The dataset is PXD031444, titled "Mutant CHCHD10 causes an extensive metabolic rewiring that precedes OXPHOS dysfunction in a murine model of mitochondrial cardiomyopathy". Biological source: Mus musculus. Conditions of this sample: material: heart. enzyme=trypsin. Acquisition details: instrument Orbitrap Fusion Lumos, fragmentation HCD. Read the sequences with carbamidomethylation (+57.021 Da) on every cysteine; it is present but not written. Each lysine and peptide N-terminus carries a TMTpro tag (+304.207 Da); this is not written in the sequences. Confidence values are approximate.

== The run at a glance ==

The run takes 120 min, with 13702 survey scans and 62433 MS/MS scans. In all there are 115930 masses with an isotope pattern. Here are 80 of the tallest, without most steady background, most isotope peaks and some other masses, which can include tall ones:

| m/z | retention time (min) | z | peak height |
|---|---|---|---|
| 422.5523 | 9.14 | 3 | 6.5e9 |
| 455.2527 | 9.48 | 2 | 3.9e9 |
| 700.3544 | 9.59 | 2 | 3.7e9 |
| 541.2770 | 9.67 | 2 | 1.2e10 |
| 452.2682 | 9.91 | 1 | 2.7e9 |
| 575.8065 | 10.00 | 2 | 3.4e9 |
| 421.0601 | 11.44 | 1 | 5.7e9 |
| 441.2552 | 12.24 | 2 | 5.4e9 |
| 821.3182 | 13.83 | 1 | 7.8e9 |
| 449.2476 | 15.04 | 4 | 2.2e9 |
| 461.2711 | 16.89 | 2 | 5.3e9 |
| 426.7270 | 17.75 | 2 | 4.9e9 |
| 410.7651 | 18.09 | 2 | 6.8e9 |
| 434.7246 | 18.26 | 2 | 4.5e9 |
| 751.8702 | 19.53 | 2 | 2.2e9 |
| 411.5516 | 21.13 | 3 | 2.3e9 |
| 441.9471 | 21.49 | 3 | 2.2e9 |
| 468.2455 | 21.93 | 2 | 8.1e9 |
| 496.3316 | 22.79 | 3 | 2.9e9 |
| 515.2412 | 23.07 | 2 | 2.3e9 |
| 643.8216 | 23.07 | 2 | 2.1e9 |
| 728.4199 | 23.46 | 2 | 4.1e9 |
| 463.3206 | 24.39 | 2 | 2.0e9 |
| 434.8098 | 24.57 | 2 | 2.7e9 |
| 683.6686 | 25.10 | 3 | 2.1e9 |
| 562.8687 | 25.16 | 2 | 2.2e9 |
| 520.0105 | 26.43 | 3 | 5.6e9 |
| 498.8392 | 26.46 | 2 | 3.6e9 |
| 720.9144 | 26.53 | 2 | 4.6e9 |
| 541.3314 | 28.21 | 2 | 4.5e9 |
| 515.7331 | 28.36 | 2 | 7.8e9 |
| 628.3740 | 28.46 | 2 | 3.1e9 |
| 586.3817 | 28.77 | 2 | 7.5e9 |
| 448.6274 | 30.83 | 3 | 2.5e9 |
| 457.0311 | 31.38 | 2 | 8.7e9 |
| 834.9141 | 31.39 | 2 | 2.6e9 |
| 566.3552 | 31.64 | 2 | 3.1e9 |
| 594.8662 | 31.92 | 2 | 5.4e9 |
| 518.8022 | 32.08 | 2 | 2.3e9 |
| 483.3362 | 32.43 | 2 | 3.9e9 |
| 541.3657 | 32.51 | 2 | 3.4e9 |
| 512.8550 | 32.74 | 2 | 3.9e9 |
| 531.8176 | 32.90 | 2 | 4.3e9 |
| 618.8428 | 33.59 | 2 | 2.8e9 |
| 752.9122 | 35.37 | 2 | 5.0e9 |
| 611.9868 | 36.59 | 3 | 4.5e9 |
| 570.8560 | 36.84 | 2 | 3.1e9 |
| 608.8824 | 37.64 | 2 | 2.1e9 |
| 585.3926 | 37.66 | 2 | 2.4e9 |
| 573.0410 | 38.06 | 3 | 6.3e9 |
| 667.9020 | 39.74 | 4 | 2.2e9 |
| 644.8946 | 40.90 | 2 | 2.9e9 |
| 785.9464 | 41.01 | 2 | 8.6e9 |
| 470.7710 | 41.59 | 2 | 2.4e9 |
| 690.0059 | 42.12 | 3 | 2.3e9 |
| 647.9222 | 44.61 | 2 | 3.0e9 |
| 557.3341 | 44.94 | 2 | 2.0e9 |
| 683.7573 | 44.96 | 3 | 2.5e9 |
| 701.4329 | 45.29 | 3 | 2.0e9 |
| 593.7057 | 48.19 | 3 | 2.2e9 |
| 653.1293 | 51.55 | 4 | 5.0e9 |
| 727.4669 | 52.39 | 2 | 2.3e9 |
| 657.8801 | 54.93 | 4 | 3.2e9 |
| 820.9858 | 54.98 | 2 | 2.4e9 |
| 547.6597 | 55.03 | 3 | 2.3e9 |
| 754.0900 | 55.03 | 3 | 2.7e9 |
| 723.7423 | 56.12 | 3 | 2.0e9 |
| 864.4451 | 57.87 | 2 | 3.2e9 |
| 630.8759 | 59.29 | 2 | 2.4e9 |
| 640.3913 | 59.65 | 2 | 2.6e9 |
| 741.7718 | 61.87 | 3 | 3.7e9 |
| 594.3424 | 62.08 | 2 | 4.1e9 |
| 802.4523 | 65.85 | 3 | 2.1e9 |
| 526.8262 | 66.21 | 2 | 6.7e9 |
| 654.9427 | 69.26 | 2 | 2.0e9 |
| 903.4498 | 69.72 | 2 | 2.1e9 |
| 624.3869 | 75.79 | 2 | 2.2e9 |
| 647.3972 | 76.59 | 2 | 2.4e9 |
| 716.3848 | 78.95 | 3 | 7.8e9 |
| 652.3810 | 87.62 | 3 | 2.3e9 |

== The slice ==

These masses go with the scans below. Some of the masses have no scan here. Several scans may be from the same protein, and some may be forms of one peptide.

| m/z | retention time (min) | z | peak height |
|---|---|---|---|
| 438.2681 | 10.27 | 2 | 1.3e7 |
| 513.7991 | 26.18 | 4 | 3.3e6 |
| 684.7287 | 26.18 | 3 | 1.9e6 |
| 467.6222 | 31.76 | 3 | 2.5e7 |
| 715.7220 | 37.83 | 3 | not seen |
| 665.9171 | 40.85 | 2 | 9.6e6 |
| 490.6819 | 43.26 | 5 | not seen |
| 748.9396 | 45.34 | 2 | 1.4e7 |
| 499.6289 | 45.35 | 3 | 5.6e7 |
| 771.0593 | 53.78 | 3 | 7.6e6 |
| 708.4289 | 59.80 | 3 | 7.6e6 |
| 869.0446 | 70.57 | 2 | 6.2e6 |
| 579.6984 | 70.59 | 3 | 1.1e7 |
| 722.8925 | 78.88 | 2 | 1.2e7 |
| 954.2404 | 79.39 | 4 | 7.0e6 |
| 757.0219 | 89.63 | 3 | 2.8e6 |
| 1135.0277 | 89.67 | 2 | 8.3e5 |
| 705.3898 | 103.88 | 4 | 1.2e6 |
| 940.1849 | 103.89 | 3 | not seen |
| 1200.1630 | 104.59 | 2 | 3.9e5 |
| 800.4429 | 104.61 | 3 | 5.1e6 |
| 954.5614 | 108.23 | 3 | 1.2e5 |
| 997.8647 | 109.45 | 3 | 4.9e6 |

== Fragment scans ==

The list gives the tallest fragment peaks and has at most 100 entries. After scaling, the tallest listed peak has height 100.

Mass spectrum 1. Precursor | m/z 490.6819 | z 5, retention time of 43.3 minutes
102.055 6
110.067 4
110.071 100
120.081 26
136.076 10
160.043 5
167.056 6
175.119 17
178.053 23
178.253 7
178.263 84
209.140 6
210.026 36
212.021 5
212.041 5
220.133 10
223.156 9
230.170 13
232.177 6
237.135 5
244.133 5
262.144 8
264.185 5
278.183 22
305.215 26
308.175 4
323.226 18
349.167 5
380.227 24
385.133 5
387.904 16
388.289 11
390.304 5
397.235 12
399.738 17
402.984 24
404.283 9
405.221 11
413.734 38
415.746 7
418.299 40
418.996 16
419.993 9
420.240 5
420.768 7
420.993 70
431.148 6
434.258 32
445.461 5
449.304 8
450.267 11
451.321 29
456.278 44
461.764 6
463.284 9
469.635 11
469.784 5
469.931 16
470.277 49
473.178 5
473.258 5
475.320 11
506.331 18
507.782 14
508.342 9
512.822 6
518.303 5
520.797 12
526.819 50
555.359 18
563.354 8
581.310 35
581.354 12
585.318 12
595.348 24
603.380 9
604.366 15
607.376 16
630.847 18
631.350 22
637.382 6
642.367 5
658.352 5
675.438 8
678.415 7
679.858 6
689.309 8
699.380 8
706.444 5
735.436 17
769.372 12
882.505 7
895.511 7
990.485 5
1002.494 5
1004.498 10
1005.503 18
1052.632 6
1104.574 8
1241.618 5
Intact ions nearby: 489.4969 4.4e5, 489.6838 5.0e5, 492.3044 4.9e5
Explained peaks: y1 at 175.12, y4^2 at 450.27, y5^2 at 507.78, y6^2 at 581.31, y7^2 at 630.85, y8^2 at 699.38, b4^2 at 413.73, b5^2 at 470.28, b6 at 1052.63, b6^2 at 526.82, b7^2 at 595.35, b7^3 at 397.24, y4-17 at 882.51, b4-17^2 at 405.22, b5-17^2 at 461.76, b6-17^2 at 518.30, E immonium at 102.06, H immonium at 110.07, F immonium at 120.08, Y immonium at 136.08, whole tag at 305.22, y7^2 iso1 at 631.35
Potential peptides: {"NRNHLLHVFDEYKR": "high, 99%"}
Source protein: Annexin A4 (Anxa4, P97429)

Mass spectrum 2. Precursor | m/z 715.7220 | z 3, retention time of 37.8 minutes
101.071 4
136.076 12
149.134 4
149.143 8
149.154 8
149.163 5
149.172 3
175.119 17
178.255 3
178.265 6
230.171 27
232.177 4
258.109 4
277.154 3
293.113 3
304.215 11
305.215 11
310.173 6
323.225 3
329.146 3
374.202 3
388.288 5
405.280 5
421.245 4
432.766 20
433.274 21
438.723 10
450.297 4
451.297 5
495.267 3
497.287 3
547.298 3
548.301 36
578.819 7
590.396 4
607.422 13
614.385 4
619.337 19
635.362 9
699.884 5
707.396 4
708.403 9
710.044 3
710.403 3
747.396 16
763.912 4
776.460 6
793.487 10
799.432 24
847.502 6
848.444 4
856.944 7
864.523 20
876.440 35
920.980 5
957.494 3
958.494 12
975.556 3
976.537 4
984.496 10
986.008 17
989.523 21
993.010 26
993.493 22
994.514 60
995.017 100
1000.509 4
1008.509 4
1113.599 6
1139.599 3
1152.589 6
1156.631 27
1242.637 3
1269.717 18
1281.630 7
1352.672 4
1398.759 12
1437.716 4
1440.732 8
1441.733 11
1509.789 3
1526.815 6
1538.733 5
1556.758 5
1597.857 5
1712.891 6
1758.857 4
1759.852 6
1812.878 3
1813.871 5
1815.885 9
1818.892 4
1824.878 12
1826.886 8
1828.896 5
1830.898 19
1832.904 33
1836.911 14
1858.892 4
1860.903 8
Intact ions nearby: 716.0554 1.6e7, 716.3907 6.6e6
Explained peaks: y1 at 175.12, y2 at 607.42, y2^2 at 304.22, y4 at 793.49, y5 at 864.52, y5^2 at 432.77, y6^2 at 497.29, y7 at 1156.63, y7^2 at 578.82, y8 at 1269.72, y8^2 at 635.36, y9 at 1398.76, y9^2 at 699.88, y10 at 1526.82, y10^2 at 763.91, y11 at 1597.86, y11^2 at 799.43, y12 at 1712.89, y12^2 at 856.94, b1 at 433.27, b2 at 548.30, b3 at 619.34, b4 at 747.40, b5 at 876.44, b6 at 989.52, b7 at 1152.59, b8 at 1281.63, b9 at 1352.67, b11 at 1538.73, y2-17 at 590.40, y4-17 at 776.46, y5-17 at 847.50, y6-18 at 975.56, y6-17 at 976.54, y7-17 at 1139.60, y10-17 at 1509.79, a1 at 405.28, a5 at 848.44, precursor-17^3 at 710.04, int(QE) at 258.11, int(LY) at 277.15, int(YE) at 293.11, int(AQE) at 329.15, Q immonium at 101.07, Y immonium at 136.08, whole tag at 305.22
Potential peptides: {"QDAQELYEAGEKR": "high, 99%"}
Source protein: Annexin A4 (Anxa4, P97429)

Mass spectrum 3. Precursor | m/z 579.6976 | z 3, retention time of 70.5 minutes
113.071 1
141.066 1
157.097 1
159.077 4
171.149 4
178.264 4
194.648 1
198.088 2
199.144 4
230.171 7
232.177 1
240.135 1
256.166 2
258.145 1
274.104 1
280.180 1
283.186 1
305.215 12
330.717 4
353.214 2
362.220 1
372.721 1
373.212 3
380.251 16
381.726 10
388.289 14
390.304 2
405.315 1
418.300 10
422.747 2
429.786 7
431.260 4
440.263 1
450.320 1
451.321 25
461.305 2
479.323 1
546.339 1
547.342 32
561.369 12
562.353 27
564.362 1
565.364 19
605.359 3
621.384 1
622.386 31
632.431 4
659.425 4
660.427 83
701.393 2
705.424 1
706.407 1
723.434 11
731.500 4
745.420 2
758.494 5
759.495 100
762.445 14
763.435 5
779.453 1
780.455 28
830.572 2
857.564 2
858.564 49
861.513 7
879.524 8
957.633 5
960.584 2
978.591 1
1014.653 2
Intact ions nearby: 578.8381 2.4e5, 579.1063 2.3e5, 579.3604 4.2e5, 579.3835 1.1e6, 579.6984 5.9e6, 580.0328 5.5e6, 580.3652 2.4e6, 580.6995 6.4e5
Explained peaks: y1 at 451.32, y2 at 565.36, y2^2 at 283.19, y3 at 622.39, y4 at 723.43, y4^2 at 362.22, y5 at 780.46, y6 at 879.52, y6^2 at 440.26, y7 at 978.59, b1 at 418.30, b2 at 547.34, b3 at 660.43, b4 at 759.50, b5 at 858.56, b6 at 957.63, b7 at 1014.65, y3-17 at 605.36, y4-18 at 705.42, y4-17 at 706.41, y4-18^2 at 353.21, y5-18 at 762.45, y5-17 at 763.44, y5-18^2 at 381.73, y6-18 at 861.51, y6-18^2 at 431.26, y7-18 at 960.58, a1 at 390.30, a3 at 632.43, a4 at 731.50, a5 at 830.57, int(GT-18) at 141.07, int(VG) at 157.10, int(GT) at 159.08, int(VV-28) at 171.15, int(VV) at 199.14, int(VGT-18) at 240.14, int(VVG) at 256.17, int(VGT) at 258.15, whole tag at 305.22
Potential peptides: {"IEIVVVGTGNK": "high, 99%"}
Source protein: NADH dehydrogenase [ubiquinone] 1 alpha subcomplex assembly factor 3 (Ndufaf3, Q9JKL4)

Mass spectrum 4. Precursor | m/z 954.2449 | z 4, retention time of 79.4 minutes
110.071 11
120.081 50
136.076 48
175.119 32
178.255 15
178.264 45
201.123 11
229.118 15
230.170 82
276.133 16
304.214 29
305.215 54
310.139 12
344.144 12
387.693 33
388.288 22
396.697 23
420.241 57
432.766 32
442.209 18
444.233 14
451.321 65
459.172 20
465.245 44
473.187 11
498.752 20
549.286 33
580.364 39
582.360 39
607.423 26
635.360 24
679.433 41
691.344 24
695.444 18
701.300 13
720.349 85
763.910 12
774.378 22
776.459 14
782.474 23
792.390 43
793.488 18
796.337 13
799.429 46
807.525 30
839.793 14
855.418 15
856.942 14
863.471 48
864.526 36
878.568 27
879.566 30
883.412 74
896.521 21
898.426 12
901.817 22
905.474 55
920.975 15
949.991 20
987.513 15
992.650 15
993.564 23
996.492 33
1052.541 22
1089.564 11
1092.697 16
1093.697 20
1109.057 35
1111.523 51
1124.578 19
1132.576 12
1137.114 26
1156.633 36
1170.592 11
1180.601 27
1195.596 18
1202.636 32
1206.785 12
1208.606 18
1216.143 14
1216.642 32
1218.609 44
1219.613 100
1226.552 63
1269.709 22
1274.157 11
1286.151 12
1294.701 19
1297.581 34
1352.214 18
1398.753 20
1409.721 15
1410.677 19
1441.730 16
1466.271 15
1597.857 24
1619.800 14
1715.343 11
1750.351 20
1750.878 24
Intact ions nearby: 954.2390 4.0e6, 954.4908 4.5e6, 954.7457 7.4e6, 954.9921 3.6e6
Against scan 2, the neutral mass is about 1668.81 Da heavier. Shared peaks include that scan's y7, y8, y8^2, y9, y10^2, y11, y11^2 and y12^2.
Explained peaks: y1 at 175.12, y2 at 607.42, y2^2 at 304.21, y4 at 793.49, y5 at 864.53, y5^2 at 432.77, y6 at 993.56, y7 at 1156.63, y8 at 1269.71, y8^2 at 635.36, y9 at 1398.75, y10^2 at 763.91, y11 at 1597.86, y11^2 at 799.43, y12^2 at 856.94, y13^2 at 920.98, y14^2 at 1137.11, y15^2 at 1202.64, y16^3 at 839.79, y17^2 at 1294.70, y17^3 at 863.47, y18^2 at 1352.21, y18^3 at 901.82, y19^2 at 1409.72, y20^2 at 1466.27, b1 at 420.24, b2 at 549.29, b4 at 720.35, b5 at 883.41, b6 at 996.49, b7 at 1111.52, b8 at 1226.55, b9 at 1297.58, b10 at 1410.68, b12^2 at 987.51, b14^2 at 1109.06, b16^2 at 1208.61, y4-17 at 776.46, a5 at 855.42, precursor-17^4 at 949.99, int(LD-28) at 201.12, int(LD) at 229.12, int(LDD) at 344.14, Y immonium at 136.08, whole tag at 305.22
Potential peptides: {"DEGNYLDDALMKQDAQELYEAGEKR": "high, 99%"}
Source protein: Annexin A4 (Anxa4, P97429)

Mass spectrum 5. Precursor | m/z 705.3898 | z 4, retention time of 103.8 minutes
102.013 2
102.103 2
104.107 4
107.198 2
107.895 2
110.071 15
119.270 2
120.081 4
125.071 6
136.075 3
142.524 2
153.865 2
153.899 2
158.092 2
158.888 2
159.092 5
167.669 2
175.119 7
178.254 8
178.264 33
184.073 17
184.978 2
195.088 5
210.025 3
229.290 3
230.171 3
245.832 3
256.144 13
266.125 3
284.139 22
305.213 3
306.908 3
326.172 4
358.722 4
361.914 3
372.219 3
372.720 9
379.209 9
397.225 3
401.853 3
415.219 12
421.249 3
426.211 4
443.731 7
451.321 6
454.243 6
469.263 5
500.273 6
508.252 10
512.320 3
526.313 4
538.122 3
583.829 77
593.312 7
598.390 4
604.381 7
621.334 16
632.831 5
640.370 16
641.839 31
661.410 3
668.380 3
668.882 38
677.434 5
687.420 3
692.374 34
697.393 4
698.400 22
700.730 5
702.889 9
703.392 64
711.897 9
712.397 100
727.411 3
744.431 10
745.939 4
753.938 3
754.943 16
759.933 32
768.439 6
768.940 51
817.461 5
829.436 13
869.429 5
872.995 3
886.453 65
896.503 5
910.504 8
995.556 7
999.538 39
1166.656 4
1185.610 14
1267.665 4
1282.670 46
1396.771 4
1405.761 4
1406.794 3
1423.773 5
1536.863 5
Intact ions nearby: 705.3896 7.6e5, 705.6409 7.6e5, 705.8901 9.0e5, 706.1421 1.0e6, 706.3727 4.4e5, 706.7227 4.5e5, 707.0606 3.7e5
Explained peaks: y1 at 175.12, y3 at 379.21, y4 at 508.25, y5 at 621.33, y6 at 692.37, y7 at 829.44, y7^2 at 415.22, y8 at 886.45, y8^2 at 443.73, y9 at 999.54, y9^2 at 500.27, y10 at 1185.61, y10^2 at 593.31, y11 at 1282.67, y11^2 at 641.84, b4 at 744.43, b4^2 at 372.72, b5^2 at 421.25, b7^2 at 526.31, b8 at 1166.66, b8^2 at 583.83, b9^2 at 640.37, b10^2 at 668.88, b11^2 at 712.40, b12 at 1536.86, b12^2 at 768.94, b13^2 at 817.46, b14^2 at 910.50, b16^2 at 995.56, y1-17 at 158.09, y8-17 at 869.43, y11-18^2 at 632.83, b4-17 at 727.41, b11-18^2 at 703.39, b12-18^2 at 759.93, int(GH) at 195.09, int(PW-28) at 256.14, int(GHA) at 266.13, int(PW) at 284.14, int(PLD) at 326.17, int(IPW) at 397.23, int(PWLG) at 454.24, H immonium at 110.07, F immonium at 120.08, W immonium at 159.09, whole tag at 305.21
Potential peptides: {"RPGEPPLDLGSIPWLGHALEFGR": "high, 98%"}
Source protein: Prostacyclin synthase (Ptgis, O35074)

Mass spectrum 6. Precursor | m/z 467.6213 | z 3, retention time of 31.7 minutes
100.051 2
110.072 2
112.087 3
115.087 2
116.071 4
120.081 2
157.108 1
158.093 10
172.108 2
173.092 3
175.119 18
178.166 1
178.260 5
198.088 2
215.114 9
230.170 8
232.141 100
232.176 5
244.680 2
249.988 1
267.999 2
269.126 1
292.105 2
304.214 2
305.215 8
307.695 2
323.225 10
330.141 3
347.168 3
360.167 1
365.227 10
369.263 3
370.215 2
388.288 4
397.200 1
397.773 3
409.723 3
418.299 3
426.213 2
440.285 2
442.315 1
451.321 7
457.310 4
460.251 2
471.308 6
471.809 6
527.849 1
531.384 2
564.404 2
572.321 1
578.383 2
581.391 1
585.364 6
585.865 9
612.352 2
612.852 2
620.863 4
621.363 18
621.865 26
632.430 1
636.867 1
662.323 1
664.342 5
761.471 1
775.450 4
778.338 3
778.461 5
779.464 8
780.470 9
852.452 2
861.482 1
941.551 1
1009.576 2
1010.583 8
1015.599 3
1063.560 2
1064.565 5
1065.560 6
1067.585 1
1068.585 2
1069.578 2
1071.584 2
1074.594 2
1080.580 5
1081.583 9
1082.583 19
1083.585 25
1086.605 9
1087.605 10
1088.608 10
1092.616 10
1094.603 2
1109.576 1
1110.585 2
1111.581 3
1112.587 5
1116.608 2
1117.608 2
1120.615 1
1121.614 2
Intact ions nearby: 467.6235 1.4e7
Explained peaks: y1 at 175.12, y2 at 232.14, y3 at 347.17, y4 at 460.25, y6 at 664.34, b1^2 at 369.26, b2^2 at 397.77, b3^2 at 471.31, b4^2 at 527.85, b5^2 at 585.36, y1-18 at 157.11, y1-17 at 158.09, y2-17 at 215.11, y3-17 at 330.14, R-17 immonium at 112.09, F immonium at 120.08, whole tag at 305.22, b3^2 iso1 at 471.81
Potential peptides: {"KGFIDGR": "high, 99%"}
Source protein: Desmoplakin (Dsp, E9Q557)

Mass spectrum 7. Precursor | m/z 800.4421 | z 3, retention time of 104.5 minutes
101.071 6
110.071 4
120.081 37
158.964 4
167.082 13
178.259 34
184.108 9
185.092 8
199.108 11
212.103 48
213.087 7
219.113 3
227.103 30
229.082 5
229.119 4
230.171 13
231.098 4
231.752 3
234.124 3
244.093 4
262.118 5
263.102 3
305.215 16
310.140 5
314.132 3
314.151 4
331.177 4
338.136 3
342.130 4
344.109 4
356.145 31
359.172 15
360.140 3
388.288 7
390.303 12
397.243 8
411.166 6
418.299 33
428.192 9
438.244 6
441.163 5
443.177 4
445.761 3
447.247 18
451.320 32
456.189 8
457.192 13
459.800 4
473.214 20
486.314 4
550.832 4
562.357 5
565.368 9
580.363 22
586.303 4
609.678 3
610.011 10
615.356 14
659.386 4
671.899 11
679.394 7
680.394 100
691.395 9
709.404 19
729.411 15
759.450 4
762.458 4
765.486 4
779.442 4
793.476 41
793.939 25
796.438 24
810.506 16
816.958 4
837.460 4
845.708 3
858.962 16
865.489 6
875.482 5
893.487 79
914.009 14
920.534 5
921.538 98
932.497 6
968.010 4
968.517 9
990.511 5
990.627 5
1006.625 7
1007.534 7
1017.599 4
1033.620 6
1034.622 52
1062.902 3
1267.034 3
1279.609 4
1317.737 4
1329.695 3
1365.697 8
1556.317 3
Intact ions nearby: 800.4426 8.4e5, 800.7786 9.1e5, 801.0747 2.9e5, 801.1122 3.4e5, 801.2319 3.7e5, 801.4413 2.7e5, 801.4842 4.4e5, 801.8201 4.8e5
Explained peaks: y1 at 451.32, y2 at 580.36, y3 at 709.40, y4 at 796.44, y5 at 893.49, y5^2 at 447.25, y6 at 1007.53, y9 at 1365.70, b1 at 418.30, b2 at 565.37, b3 at 680.39, b4 at 793.48, b5 at 921.54, b6 at 1034.62, y2-18 at 562.36, y3-18 at 691.40, y5-18 at 875.48, y5-18^2 at 438.24, y6-17 at 990.51, b6-17 at 1017.60, a1 at 390.30, a4 at 765.49, a6 at 1006.63, int(PS-18) at 167.08, int(PN-28) at 184.11, int(PS) at 185.09, int(PN) at 212.10, int(DL) at 229.12, int(NF-28) at 234.12, int(NF) at 262.12, int(FD) at 263.10, int(PNF) at 359.17, int(PSEE) at 443.18, int(PNFN) at 473.21, Q immonium at 101.07, F immonium at 120.08, whole tag at 305.22
Potential peptides: {"IFDLQLPNFNPSEEK": "high, 99%"}
Source protein: Prostacyclin synthase (Ptgis, O35074)

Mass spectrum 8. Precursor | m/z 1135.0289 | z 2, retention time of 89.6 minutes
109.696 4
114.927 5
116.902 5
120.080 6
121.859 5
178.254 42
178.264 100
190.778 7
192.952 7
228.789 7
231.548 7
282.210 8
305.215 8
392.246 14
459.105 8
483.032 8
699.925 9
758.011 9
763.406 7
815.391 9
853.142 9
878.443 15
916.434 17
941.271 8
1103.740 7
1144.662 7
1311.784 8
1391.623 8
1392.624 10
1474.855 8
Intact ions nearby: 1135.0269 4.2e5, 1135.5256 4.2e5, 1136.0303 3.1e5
Explained peaks: y6 at 815.39, y7 at 916.43, y11 at 1391.62, b1 at 392.25, b4 at 763.41, b5 at 878.44, F immonium at 120.08, whole tag at 305.22, y11 iso1 at 1392.62
Potential peptides: {"SLEEDICSDTSFMFQR": "fairly high, 90%"}
Source protein: Annexin A4 (Anxa4, P97429)

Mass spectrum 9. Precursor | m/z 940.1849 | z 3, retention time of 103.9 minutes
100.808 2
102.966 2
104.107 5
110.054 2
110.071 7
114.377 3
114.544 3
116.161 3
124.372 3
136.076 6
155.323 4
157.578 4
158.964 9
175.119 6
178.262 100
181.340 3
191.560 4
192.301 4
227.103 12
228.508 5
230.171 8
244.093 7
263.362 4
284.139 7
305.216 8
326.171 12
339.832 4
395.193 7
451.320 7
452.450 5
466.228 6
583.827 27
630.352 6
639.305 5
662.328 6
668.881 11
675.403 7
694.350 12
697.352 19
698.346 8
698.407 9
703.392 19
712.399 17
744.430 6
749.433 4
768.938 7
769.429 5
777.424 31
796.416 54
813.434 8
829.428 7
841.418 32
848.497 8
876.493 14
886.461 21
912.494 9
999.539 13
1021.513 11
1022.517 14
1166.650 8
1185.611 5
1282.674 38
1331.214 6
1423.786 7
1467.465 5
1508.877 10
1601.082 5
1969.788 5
The same neutral mass as scan 5, at another charge and at about the same time. Recurring here: scan 5's b11^2, b12^2, y1, y7, y8, y9, y10 and y11.
Explained peaks: y1 at 175.12, y7 at 829.43, y8 at 886.46, y9 at 999.54, y10 at 1185.61, y11 at 1282.67, b4 at 744.43, b8 at 1166.65, b8^2 at 583.83, b10^2 at 668.88, b11 at 1423.79, b11^2 at 712.40, b12^2 at 768.94, b11-18^2 at 703.39, int(PLD) at 326.17, H immonium at 110.07, whole tag at 305.22
Potential peptides: {"RPGEPPLDLGSIPWLGHALEFGR": "fairly high, 90%"}
Source protein: Prostacyclin synthase (Ptgis, O35074)

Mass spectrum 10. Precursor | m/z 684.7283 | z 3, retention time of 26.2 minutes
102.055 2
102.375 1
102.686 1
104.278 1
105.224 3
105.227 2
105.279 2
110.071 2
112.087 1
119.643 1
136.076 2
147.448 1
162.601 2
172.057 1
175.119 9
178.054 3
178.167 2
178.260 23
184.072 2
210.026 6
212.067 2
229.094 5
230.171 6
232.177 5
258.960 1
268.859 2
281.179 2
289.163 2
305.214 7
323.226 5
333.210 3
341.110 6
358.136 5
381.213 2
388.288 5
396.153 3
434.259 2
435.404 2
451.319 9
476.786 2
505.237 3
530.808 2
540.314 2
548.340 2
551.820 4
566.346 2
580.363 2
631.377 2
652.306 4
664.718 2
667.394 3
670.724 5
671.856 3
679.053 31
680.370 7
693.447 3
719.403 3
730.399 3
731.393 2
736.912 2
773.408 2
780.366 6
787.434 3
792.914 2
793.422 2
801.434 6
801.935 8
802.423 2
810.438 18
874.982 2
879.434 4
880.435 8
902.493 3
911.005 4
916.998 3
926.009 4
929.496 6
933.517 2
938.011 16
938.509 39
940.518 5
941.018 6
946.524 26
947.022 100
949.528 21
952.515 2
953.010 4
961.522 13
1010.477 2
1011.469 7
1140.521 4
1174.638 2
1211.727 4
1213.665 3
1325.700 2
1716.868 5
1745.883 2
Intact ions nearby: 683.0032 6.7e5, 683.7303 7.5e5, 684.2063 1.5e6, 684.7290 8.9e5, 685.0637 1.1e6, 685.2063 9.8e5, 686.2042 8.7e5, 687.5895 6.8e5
Explained peaks: y1 at 451.32, y2 at 580.36, y3 at 693.45, y8^2 at 667.39, y10^3 at 540.31, b1 at 434.26, b3 at 719.40, b5 at 946.52, b6^2 at 551.82, b8^2 at 680.37, b9^2 at 736.91, b10^2 at 801.43, y5-17 at 933.52, b5-17 at 929.50, b7-17 at 1213.67, b8-17^2 at 671.86, b10-17^2 at 792.91, precursor-17^3 at 679.05, E immonium at 102.06, R-17 immonium at 112.09, whole tag at 305.21, b10-17^2 iso1 at 793.42, b10^2 iso1 at 801.94
Potential peptides: {"ERENLRQEIEK": "high, 99%"}
Source protein: Desmoplakin (Dsp, E9Q557)

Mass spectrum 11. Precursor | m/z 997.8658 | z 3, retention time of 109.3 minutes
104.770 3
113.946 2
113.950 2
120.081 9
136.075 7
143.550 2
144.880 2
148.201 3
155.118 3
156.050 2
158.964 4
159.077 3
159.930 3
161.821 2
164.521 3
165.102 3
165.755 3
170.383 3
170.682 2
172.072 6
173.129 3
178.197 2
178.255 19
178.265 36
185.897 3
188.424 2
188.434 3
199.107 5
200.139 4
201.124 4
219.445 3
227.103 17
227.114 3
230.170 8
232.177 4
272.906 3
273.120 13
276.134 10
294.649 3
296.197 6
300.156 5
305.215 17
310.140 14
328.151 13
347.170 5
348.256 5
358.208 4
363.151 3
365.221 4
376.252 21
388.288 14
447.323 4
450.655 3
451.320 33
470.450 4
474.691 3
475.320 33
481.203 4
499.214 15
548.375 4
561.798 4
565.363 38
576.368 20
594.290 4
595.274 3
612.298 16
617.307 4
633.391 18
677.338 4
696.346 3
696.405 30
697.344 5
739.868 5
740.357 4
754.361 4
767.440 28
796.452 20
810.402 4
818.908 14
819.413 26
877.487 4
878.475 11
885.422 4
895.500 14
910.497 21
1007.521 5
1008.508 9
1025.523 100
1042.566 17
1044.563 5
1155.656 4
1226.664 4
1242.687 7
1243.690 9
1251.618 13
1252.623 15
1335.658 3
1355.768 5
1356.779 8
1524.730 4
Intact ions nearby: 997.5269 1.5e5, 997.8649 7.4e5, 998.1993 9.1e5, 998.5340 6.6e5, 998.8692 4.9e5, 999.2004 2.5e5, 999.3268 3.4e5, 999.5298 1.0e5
Explained peaks: y1 at 451.32, y2 at 565.36, y3 at 696.41, y4 at 767.44, y5 at 895.50, y6 at 1042.57, y7 at 1155.66, y8 at 1242.69, y9 at 1355.77, b1 at 376.25, b2 at 475.32, b3 at 576.37, b4 at 633.39, b5 at 796.45, b6 at 910.50, b7 at 1025.52, b9 at 1251.62, y5-17 at 878.48, b7-18 at 1007.52, a1 at 348.26, a2 at 447.32, a3 at 548.38, int(TG) at 159.08, int(GN) at 172.07, int(VT-28) at 173.13, int(PE-28) at 199.11, int(VT) at 201.12, int(PE) at 227.10, int(TGN) at 273.12, int(FQ) at 276.13, int(PET-18) at 310.14, int(PET) at 328.15, int(FQA) at 347.17, int(PETGN) at 499.21, int(PETGNI) at 612.30, F immonium at 120.08, Y immonium at 136.08, whole tag at 305.22, y8 iso1 at 1243.69, b9 iso1 at 1252.62, y9 iso1 at 1356.78
Potential peptides: {"AVTGYNDPETGNIISLFQAMNK": "high, 99%"}
Source protein: Desmoplakin (Dsp, E9Q557)

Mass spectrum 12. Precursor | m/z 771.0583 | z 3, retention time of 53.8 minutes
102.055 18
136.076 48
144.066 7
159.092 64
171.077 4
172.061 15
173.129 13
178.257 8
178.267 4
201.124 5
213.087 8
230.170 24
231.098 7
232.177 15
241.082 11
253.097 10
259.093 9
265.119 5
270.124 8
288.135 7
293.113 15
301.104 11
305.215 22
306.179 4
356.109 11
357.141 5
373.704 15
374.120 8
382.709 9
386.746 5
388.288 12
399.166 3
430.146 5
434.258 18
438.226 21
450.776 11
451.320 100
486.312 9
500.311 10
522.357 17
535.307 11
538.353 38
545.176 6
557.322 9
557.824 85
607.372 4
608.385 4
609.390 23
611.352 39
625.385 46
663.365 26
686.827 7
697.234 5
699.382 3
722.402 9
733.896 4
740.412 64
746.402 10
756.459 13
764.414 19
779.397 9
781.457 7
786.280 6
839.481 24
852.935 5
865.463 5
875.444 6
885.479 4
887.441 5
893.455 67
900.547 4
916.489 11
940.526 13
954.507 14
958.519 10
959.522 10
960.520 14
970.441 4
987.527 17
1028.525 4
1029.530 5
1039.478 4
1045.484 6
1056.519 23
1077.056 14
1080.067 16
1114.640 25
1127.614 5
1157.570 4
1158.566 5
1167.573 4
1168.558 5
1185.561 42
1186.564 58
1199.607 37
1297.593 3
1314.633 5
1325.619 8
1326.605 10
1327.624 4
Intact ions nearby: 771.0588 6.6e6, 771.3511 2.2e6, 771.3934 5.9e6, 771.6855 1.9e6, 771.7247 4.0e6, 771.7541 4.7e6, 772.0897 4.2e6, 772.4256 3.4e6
Explained peaks: y1 at 451.32, y2 at 538.35, y3 at 625.39, y4 at 740.41, y5 at 839.48, y6 at 940.53, b1 at 434.26, b2 at 535.31, b3 at 663.37, b4 at 764.41, b5 at 893.46, b6 at 1056.52, b7 at 1185.56, y3-18 at 607.37, y4-18 at 722.40, b4-18 at 746.40, b5-18 at 875.44, a5 at 865.46, a6 at 1028.53, a7 at 1157.57, int(TV-28) at 173.13, int(TV) at 201.12, int(TE-18) at 213.09, int(TE) at 231.10, int(EY-28) at 265.12, int(WT-18) at 270.12, int(WT) at 288.14, int(EY) at 293.11, E immonium at 102.06, Y immonium at 136.08, W immonium at 159.09, whole tag at 305.22, a6 iso1 at 1029.53, a7 iso1 at 1158.57, b7 iso1 at 1186.56
Potential peptides: {"ETQTEYEWTVDSSK": "high, 99%"}
Source protein: Desmoplakin (Dsp, E9Q557)

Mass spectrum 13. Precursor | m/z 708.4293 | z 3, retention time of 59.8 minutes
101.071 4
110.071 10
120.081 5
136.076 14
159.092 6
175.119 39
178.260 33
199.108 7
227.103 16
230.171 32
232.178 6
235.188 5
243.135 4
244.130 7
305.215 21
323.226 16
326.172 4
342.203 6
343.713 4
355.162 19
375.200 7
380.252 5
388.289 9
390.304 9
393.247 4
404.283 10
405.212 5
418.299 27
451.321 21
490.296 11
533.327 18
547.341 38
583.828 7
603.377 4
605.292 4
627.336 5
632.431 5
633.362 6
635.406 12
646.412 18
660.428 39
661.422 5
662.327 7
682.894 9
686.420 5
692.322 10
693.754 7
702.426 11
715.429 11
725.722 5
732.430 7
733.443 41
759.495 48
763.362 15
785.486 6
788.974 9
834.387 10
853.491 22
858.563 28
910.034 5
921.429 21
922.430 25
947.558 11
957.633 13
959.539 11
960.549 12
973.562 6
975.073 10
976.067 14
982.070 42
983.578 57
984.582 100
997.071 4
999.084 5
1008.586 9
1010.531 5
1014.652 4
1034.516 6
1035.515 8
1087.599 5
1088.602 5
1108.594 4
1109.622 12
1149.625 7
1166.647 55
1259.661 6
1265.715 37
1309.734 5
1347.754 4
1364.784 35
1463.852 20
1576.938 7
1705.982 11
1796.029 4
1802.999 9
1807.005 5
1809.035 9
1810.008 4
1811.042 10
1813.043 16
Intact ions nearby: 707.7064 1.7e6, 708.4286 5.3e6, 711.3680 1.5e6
Against scan 3, this peptide measures about 386.20 Da heavier. The peaks in common include that scan's b1, b2, b3, b4, b5, b6 and b7. Moved by the same mass, divided by the ion's charge: that scan's y3 to 1008.59 (y6 here), y4 to 1109.62 (y7 here), y5 to 1166.65 (y8 here), y6 to 1265.72 (y9 here), y6^2 to 633.36 (y9^2 here).
Explained peaks: y1 at 175.12, y3 at 405.21, y6 at 1008.59, y7 at 1109.62, y8 at 1166.65, y8^2 at 583.83, y9 at 1265.72, y9^2 at 633.36, y10 at 1364.78, y10^2 at 682.89, y11 at 1463.85, y11^2 at 732.43, y12 at 1576.94, y12^2 at 788.97, y13 at 1705.98, y13^2 at 853.49, b1 at 418.30, b2 at 547.34, b3 at 660.43, b4 at 759.50, b5 at 858.56, b6 at 957.63, b7 at 1014.65, y8-17 at 1149.63, y10-17 at 1347.75, a1 at 390.30, a3 at 632.43, precursor-18^3 at 702.43, int(EIV) at 342.20, whole tag at 305.22
Potential peptides: {"IEIVVVGTGNKTER": "high, 99%"}
Source protein: NADH dehydrogenase [ubiquinone] 1 alpha subcomplex assembly factor 3 (Ndufaf3, Q9JKL4)
Probably co-isolated: VEISPEQLSAASTEAER, 3+, precursor 707.70. Ions: y3 at 375.20, b2 at 533.33, y5 at 605.29, b3 at 646.41, y6 at 692.32, b4 at 733.44, y7 at 763.36, y9 at 921.43, b6 at 959.54, y10 at 1034.52, b7 at 1087.60

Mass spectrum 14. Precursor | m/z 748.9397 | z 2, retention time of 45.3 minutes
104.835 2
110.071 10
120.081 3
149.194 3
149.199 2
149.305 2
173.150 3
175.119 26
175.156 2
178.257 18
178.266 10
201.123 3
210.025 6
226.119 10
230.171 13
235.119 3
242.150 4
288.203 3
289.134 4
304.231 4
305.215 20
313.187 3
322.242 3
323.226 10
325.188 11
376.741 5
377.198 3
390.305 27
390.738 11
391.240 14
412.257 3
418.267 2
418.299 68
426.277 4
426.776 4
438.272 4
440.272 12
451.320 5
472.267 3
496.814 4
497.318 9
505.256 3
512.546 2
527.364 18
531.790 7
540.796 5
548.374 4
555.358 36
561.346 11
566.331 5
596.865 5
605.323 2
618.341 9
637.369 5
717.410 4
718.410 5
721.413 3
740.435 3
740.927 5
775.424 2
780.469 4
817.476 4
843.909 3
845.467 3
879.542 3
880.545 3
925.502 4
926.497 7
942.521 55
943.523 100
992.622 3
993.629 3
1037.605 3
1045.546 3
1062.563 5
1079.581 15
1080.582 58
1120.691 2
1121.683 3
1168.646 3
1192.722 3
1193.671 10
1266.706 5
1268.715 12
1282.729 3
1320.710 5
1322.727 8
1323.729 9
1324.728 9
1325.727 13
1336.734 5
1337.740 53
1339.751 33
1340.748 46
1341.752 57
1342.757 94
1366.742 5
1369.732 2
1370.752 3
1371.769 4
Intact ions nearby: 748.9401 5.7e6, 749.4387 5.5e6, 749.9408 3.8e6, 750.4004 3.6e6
Explained peaks: y1 at 175.12, y3 at 377.20, y4 at 505.26, y5 at 618.34, y6 at 717.41, y7 at 845.47, y8 at 942.52, y9 at 1079.58, b1 at 418.30, b2 at 555.36, b4 at 780.47, b5 at 879.54, b5^2 at 440.27, b6 at 992.62, b6^2 at 496.81, b7 at 1120.69, y2-17 at 289.13, y8-17 at 925.50, y9-17 at 1062.56, a1 at 390.31, a2 at 527.36, int(LQA) at 313.19, int(PQV) at 325.19, int(VLQA) at 412.26, int(PQVL) at 438.27, int(PQVLQ) at 566.33, int(PQVLQA) at 637.37, H immonium at 110.07, whole tag at 305.22, b5 iso1 at 880.55, b6 iso1 at 993.63
Potential peptides: {"LHPQVLQAMR": "high, 99%"}
Source protein: NADH dehydrogenase [ubiquinone] 1 alpha subcomplex assembly factor 3 (Ndufaf3, Q9JKL4)

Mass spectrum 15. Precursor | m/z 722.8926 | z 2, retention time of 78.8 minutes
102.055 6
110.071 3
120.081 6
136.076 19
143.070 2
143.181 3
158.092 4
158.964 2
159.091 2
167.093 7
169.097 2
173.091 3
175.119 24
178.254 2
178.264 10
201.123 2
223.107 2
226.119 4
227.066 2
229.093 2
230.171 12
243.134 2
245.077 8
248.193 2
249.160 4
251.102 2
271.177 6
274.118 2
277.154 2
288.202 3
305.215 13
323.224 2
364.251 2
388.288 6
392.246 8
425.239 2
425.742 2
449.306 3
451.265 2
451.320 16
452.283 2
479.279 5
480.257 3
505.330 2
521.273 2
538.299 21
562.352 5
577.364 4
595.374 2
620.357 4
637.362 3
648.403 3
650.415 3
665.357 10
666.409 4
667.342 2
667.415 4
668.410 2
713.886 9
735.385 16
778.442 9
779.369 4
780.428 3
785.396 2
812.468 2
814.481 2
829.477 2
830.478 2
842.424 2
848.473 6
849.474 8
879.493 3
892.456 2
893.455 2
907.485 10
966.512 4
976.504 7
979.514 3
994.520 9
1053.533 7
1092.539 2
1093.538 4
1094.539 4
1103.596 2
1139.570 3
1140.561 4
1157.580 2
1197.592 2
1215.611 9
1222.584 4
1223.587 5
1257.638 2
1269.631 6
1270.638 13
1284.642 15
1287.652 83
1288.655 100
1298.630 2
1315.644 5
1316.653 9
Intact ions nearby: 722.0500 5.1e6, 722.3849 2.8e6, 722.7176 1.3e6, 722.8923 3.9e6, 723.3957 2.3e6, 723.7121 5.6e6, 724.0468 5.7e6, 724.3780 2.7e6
Explained peaks: y1 at 175.12, y2 at 288.20, y3 at 451.27, y4 at 538.30, y5 at 667.34, y6 at 780.43, y7 at 966.51, y8 at 1053.53, b1 at 392.25, b2 at 479.28, b3 at 665.36, b4 at 778.44, b5 at 907.49, b6 at 994.52, b7 at 1157.58, y1-17 at 158.09, y2-17 at 271.18, y4-17 at 521.27, b6-18 at 976.50, b7-18 at 1139.57, a1 at 364.25, a3 at 637.36, a5 at 879.49, precursor-18^2 at 713.89, E immonium at 102.06, Y immonium at 136.08, W immonium at 159.09, whole tag at 305.22
Potential peptides: {"SSWLESYLR": "high, 99%"}
Source protein: Prostacyclin synthase (Ptgis, O35074)

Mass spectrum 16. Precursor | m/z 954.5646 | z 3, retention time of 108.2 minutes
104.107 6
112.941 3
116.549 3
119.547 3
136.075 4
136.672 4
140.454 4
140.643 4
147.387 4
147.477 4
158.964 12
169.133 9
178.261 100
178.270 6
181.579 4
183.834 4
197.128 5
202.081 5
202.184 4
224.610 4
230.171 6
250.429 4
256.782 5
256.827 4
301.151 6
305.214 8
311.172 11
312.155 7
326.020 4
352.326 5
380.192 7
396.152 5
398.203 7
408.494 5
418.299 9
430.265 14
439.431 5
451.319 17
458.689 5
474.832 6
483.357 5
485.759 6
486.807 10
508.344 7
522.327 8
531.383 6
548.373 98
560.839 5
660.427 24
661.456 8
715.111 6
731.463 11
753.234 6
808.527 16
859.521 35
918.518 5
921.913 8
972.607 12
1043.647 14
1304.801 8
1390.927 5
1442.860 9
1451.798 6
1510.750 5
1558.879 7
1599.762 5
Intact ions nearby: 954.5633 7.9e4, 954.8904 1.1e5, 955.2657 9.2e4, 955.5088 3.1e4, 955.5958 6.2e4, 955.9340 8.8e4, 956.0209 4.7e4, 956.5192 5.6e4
Explained peaks: y1 at 451.32, y2 at 548.37, y3 at 661.46, y4 at 808.53, y9 at 1304.80, b1 at 418.30, b2 at 531.38, b3 at 660.43, b4 at 731.46, b5 at 859.52, b6 at 972.61, b7 at 1043.65, b12 at 1442.86, int(PV-28) at 169.13, int(PV) at 197.13, int(NS) at 202.08, int(VNS) at 301.15, int(PVN) at 311.17, int(VDP) at 312.16, int(PVNS) at 398.20, whole tag at 305.21
Potential peptides: {"LLEAQLASGGVVDPVNSVFLPK": "high, 99%"}
Source protein: Desmoplakin (Dsp, E9Q557)

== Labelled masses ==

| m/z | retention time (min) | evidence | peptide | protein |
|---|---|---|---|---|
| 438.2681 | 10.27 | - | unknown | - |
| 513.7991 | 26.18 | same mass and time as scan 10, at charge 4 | ERENLRQEIEK | Dsp |
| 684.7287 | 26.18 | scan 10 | ERENLRQEIEK | Dsp |
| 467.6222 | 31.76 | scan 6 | KGFIDGR | Dsp |
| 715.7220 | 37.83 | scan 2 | QDAQELYEAGEKR | Anxa4 |
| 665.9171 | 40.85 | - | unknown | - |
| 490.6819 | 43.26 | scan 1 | NRNHLLHVFDEYKR | Anxa4 |
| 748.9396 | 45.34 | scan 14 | LHPQVLQAMR | Ndufaf3 |
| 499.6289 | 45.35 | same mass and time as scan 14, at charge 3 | LHPQVLQAMR | Ndufaf3 |
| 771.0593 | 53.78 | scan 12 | ETQTEYEWTVDSSK | Dsp |
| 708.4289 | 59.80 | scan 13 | IEIVVVGTGNKTER | Ndufaf3 |
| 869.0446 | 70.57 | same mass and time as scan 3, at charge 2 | IEIVVVGTGNK | Ndufaf3 |
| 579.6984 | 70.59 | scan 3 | IEIVVVGTGNK | Ndufaf3 |
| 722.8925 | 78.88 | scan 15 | SSWLESYLR | Ptgis |
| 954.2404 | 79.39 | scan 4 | DEGNYLDDALMKQDAQELYEAGEKR | Anxa4 |
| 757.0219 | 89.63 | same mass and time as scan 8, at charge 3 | SLEEDICSDTSFMFQR | Anxa4 |
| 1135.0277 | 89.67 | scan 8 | SLEEDICSDTSFMFQR | Anxa4 |
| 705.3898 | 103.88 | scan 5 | RPGEPPLDLGSIPWLGHALEFGR | Ptgis |
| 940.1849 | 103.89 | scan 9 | RPGEPPLDLGSIPWLGHALEFGR | Ptgis |
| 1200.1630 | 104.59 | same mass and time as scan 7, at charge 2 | IFDLQLPNFNPSEEK | Ptgis |
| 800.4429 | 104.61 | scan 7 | IFDLQLPNFNPSEEK | Ptgis |
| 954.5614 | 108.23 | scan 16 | LLEAQLASGGVVDPVNSVFLPK | Dsp |
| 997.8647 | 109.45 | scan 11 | AVTGYNDPETGNIISLFQAMNK | Dsp |

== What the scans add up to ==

- Scans 1, 2, 4 and 8: 4 peptides of Annexin A4 (Anxa4, P97429). These scans cover residues 135-150, 161-185 and 201-214 of its 319 residues.
- Scans 3, 13 and 14: 3 peptides of NADH dehydrogenase [ubiquinone] 1 alpha subcomplex assembly factor 3 (Ndufaf3, Q9JKL4). These scans cover residues 113-136 of its 185 residues.
- Scans 5, 7, 9 and 15: 3 peptides of Prostacyclin synthase (Ptgis, O35074). These scans cover residues 27-49, 108-122 and 254-262 of its 501 residues.
- Scans 6, 10, 11, 12 and 16: 5 peptides of Desmoplakin (Dsp, E9Q557). These scans cover residues 1788-1798, 1964-1977, 2136-2157, 2347-2368 and 2765-2771 of its 2883 residues.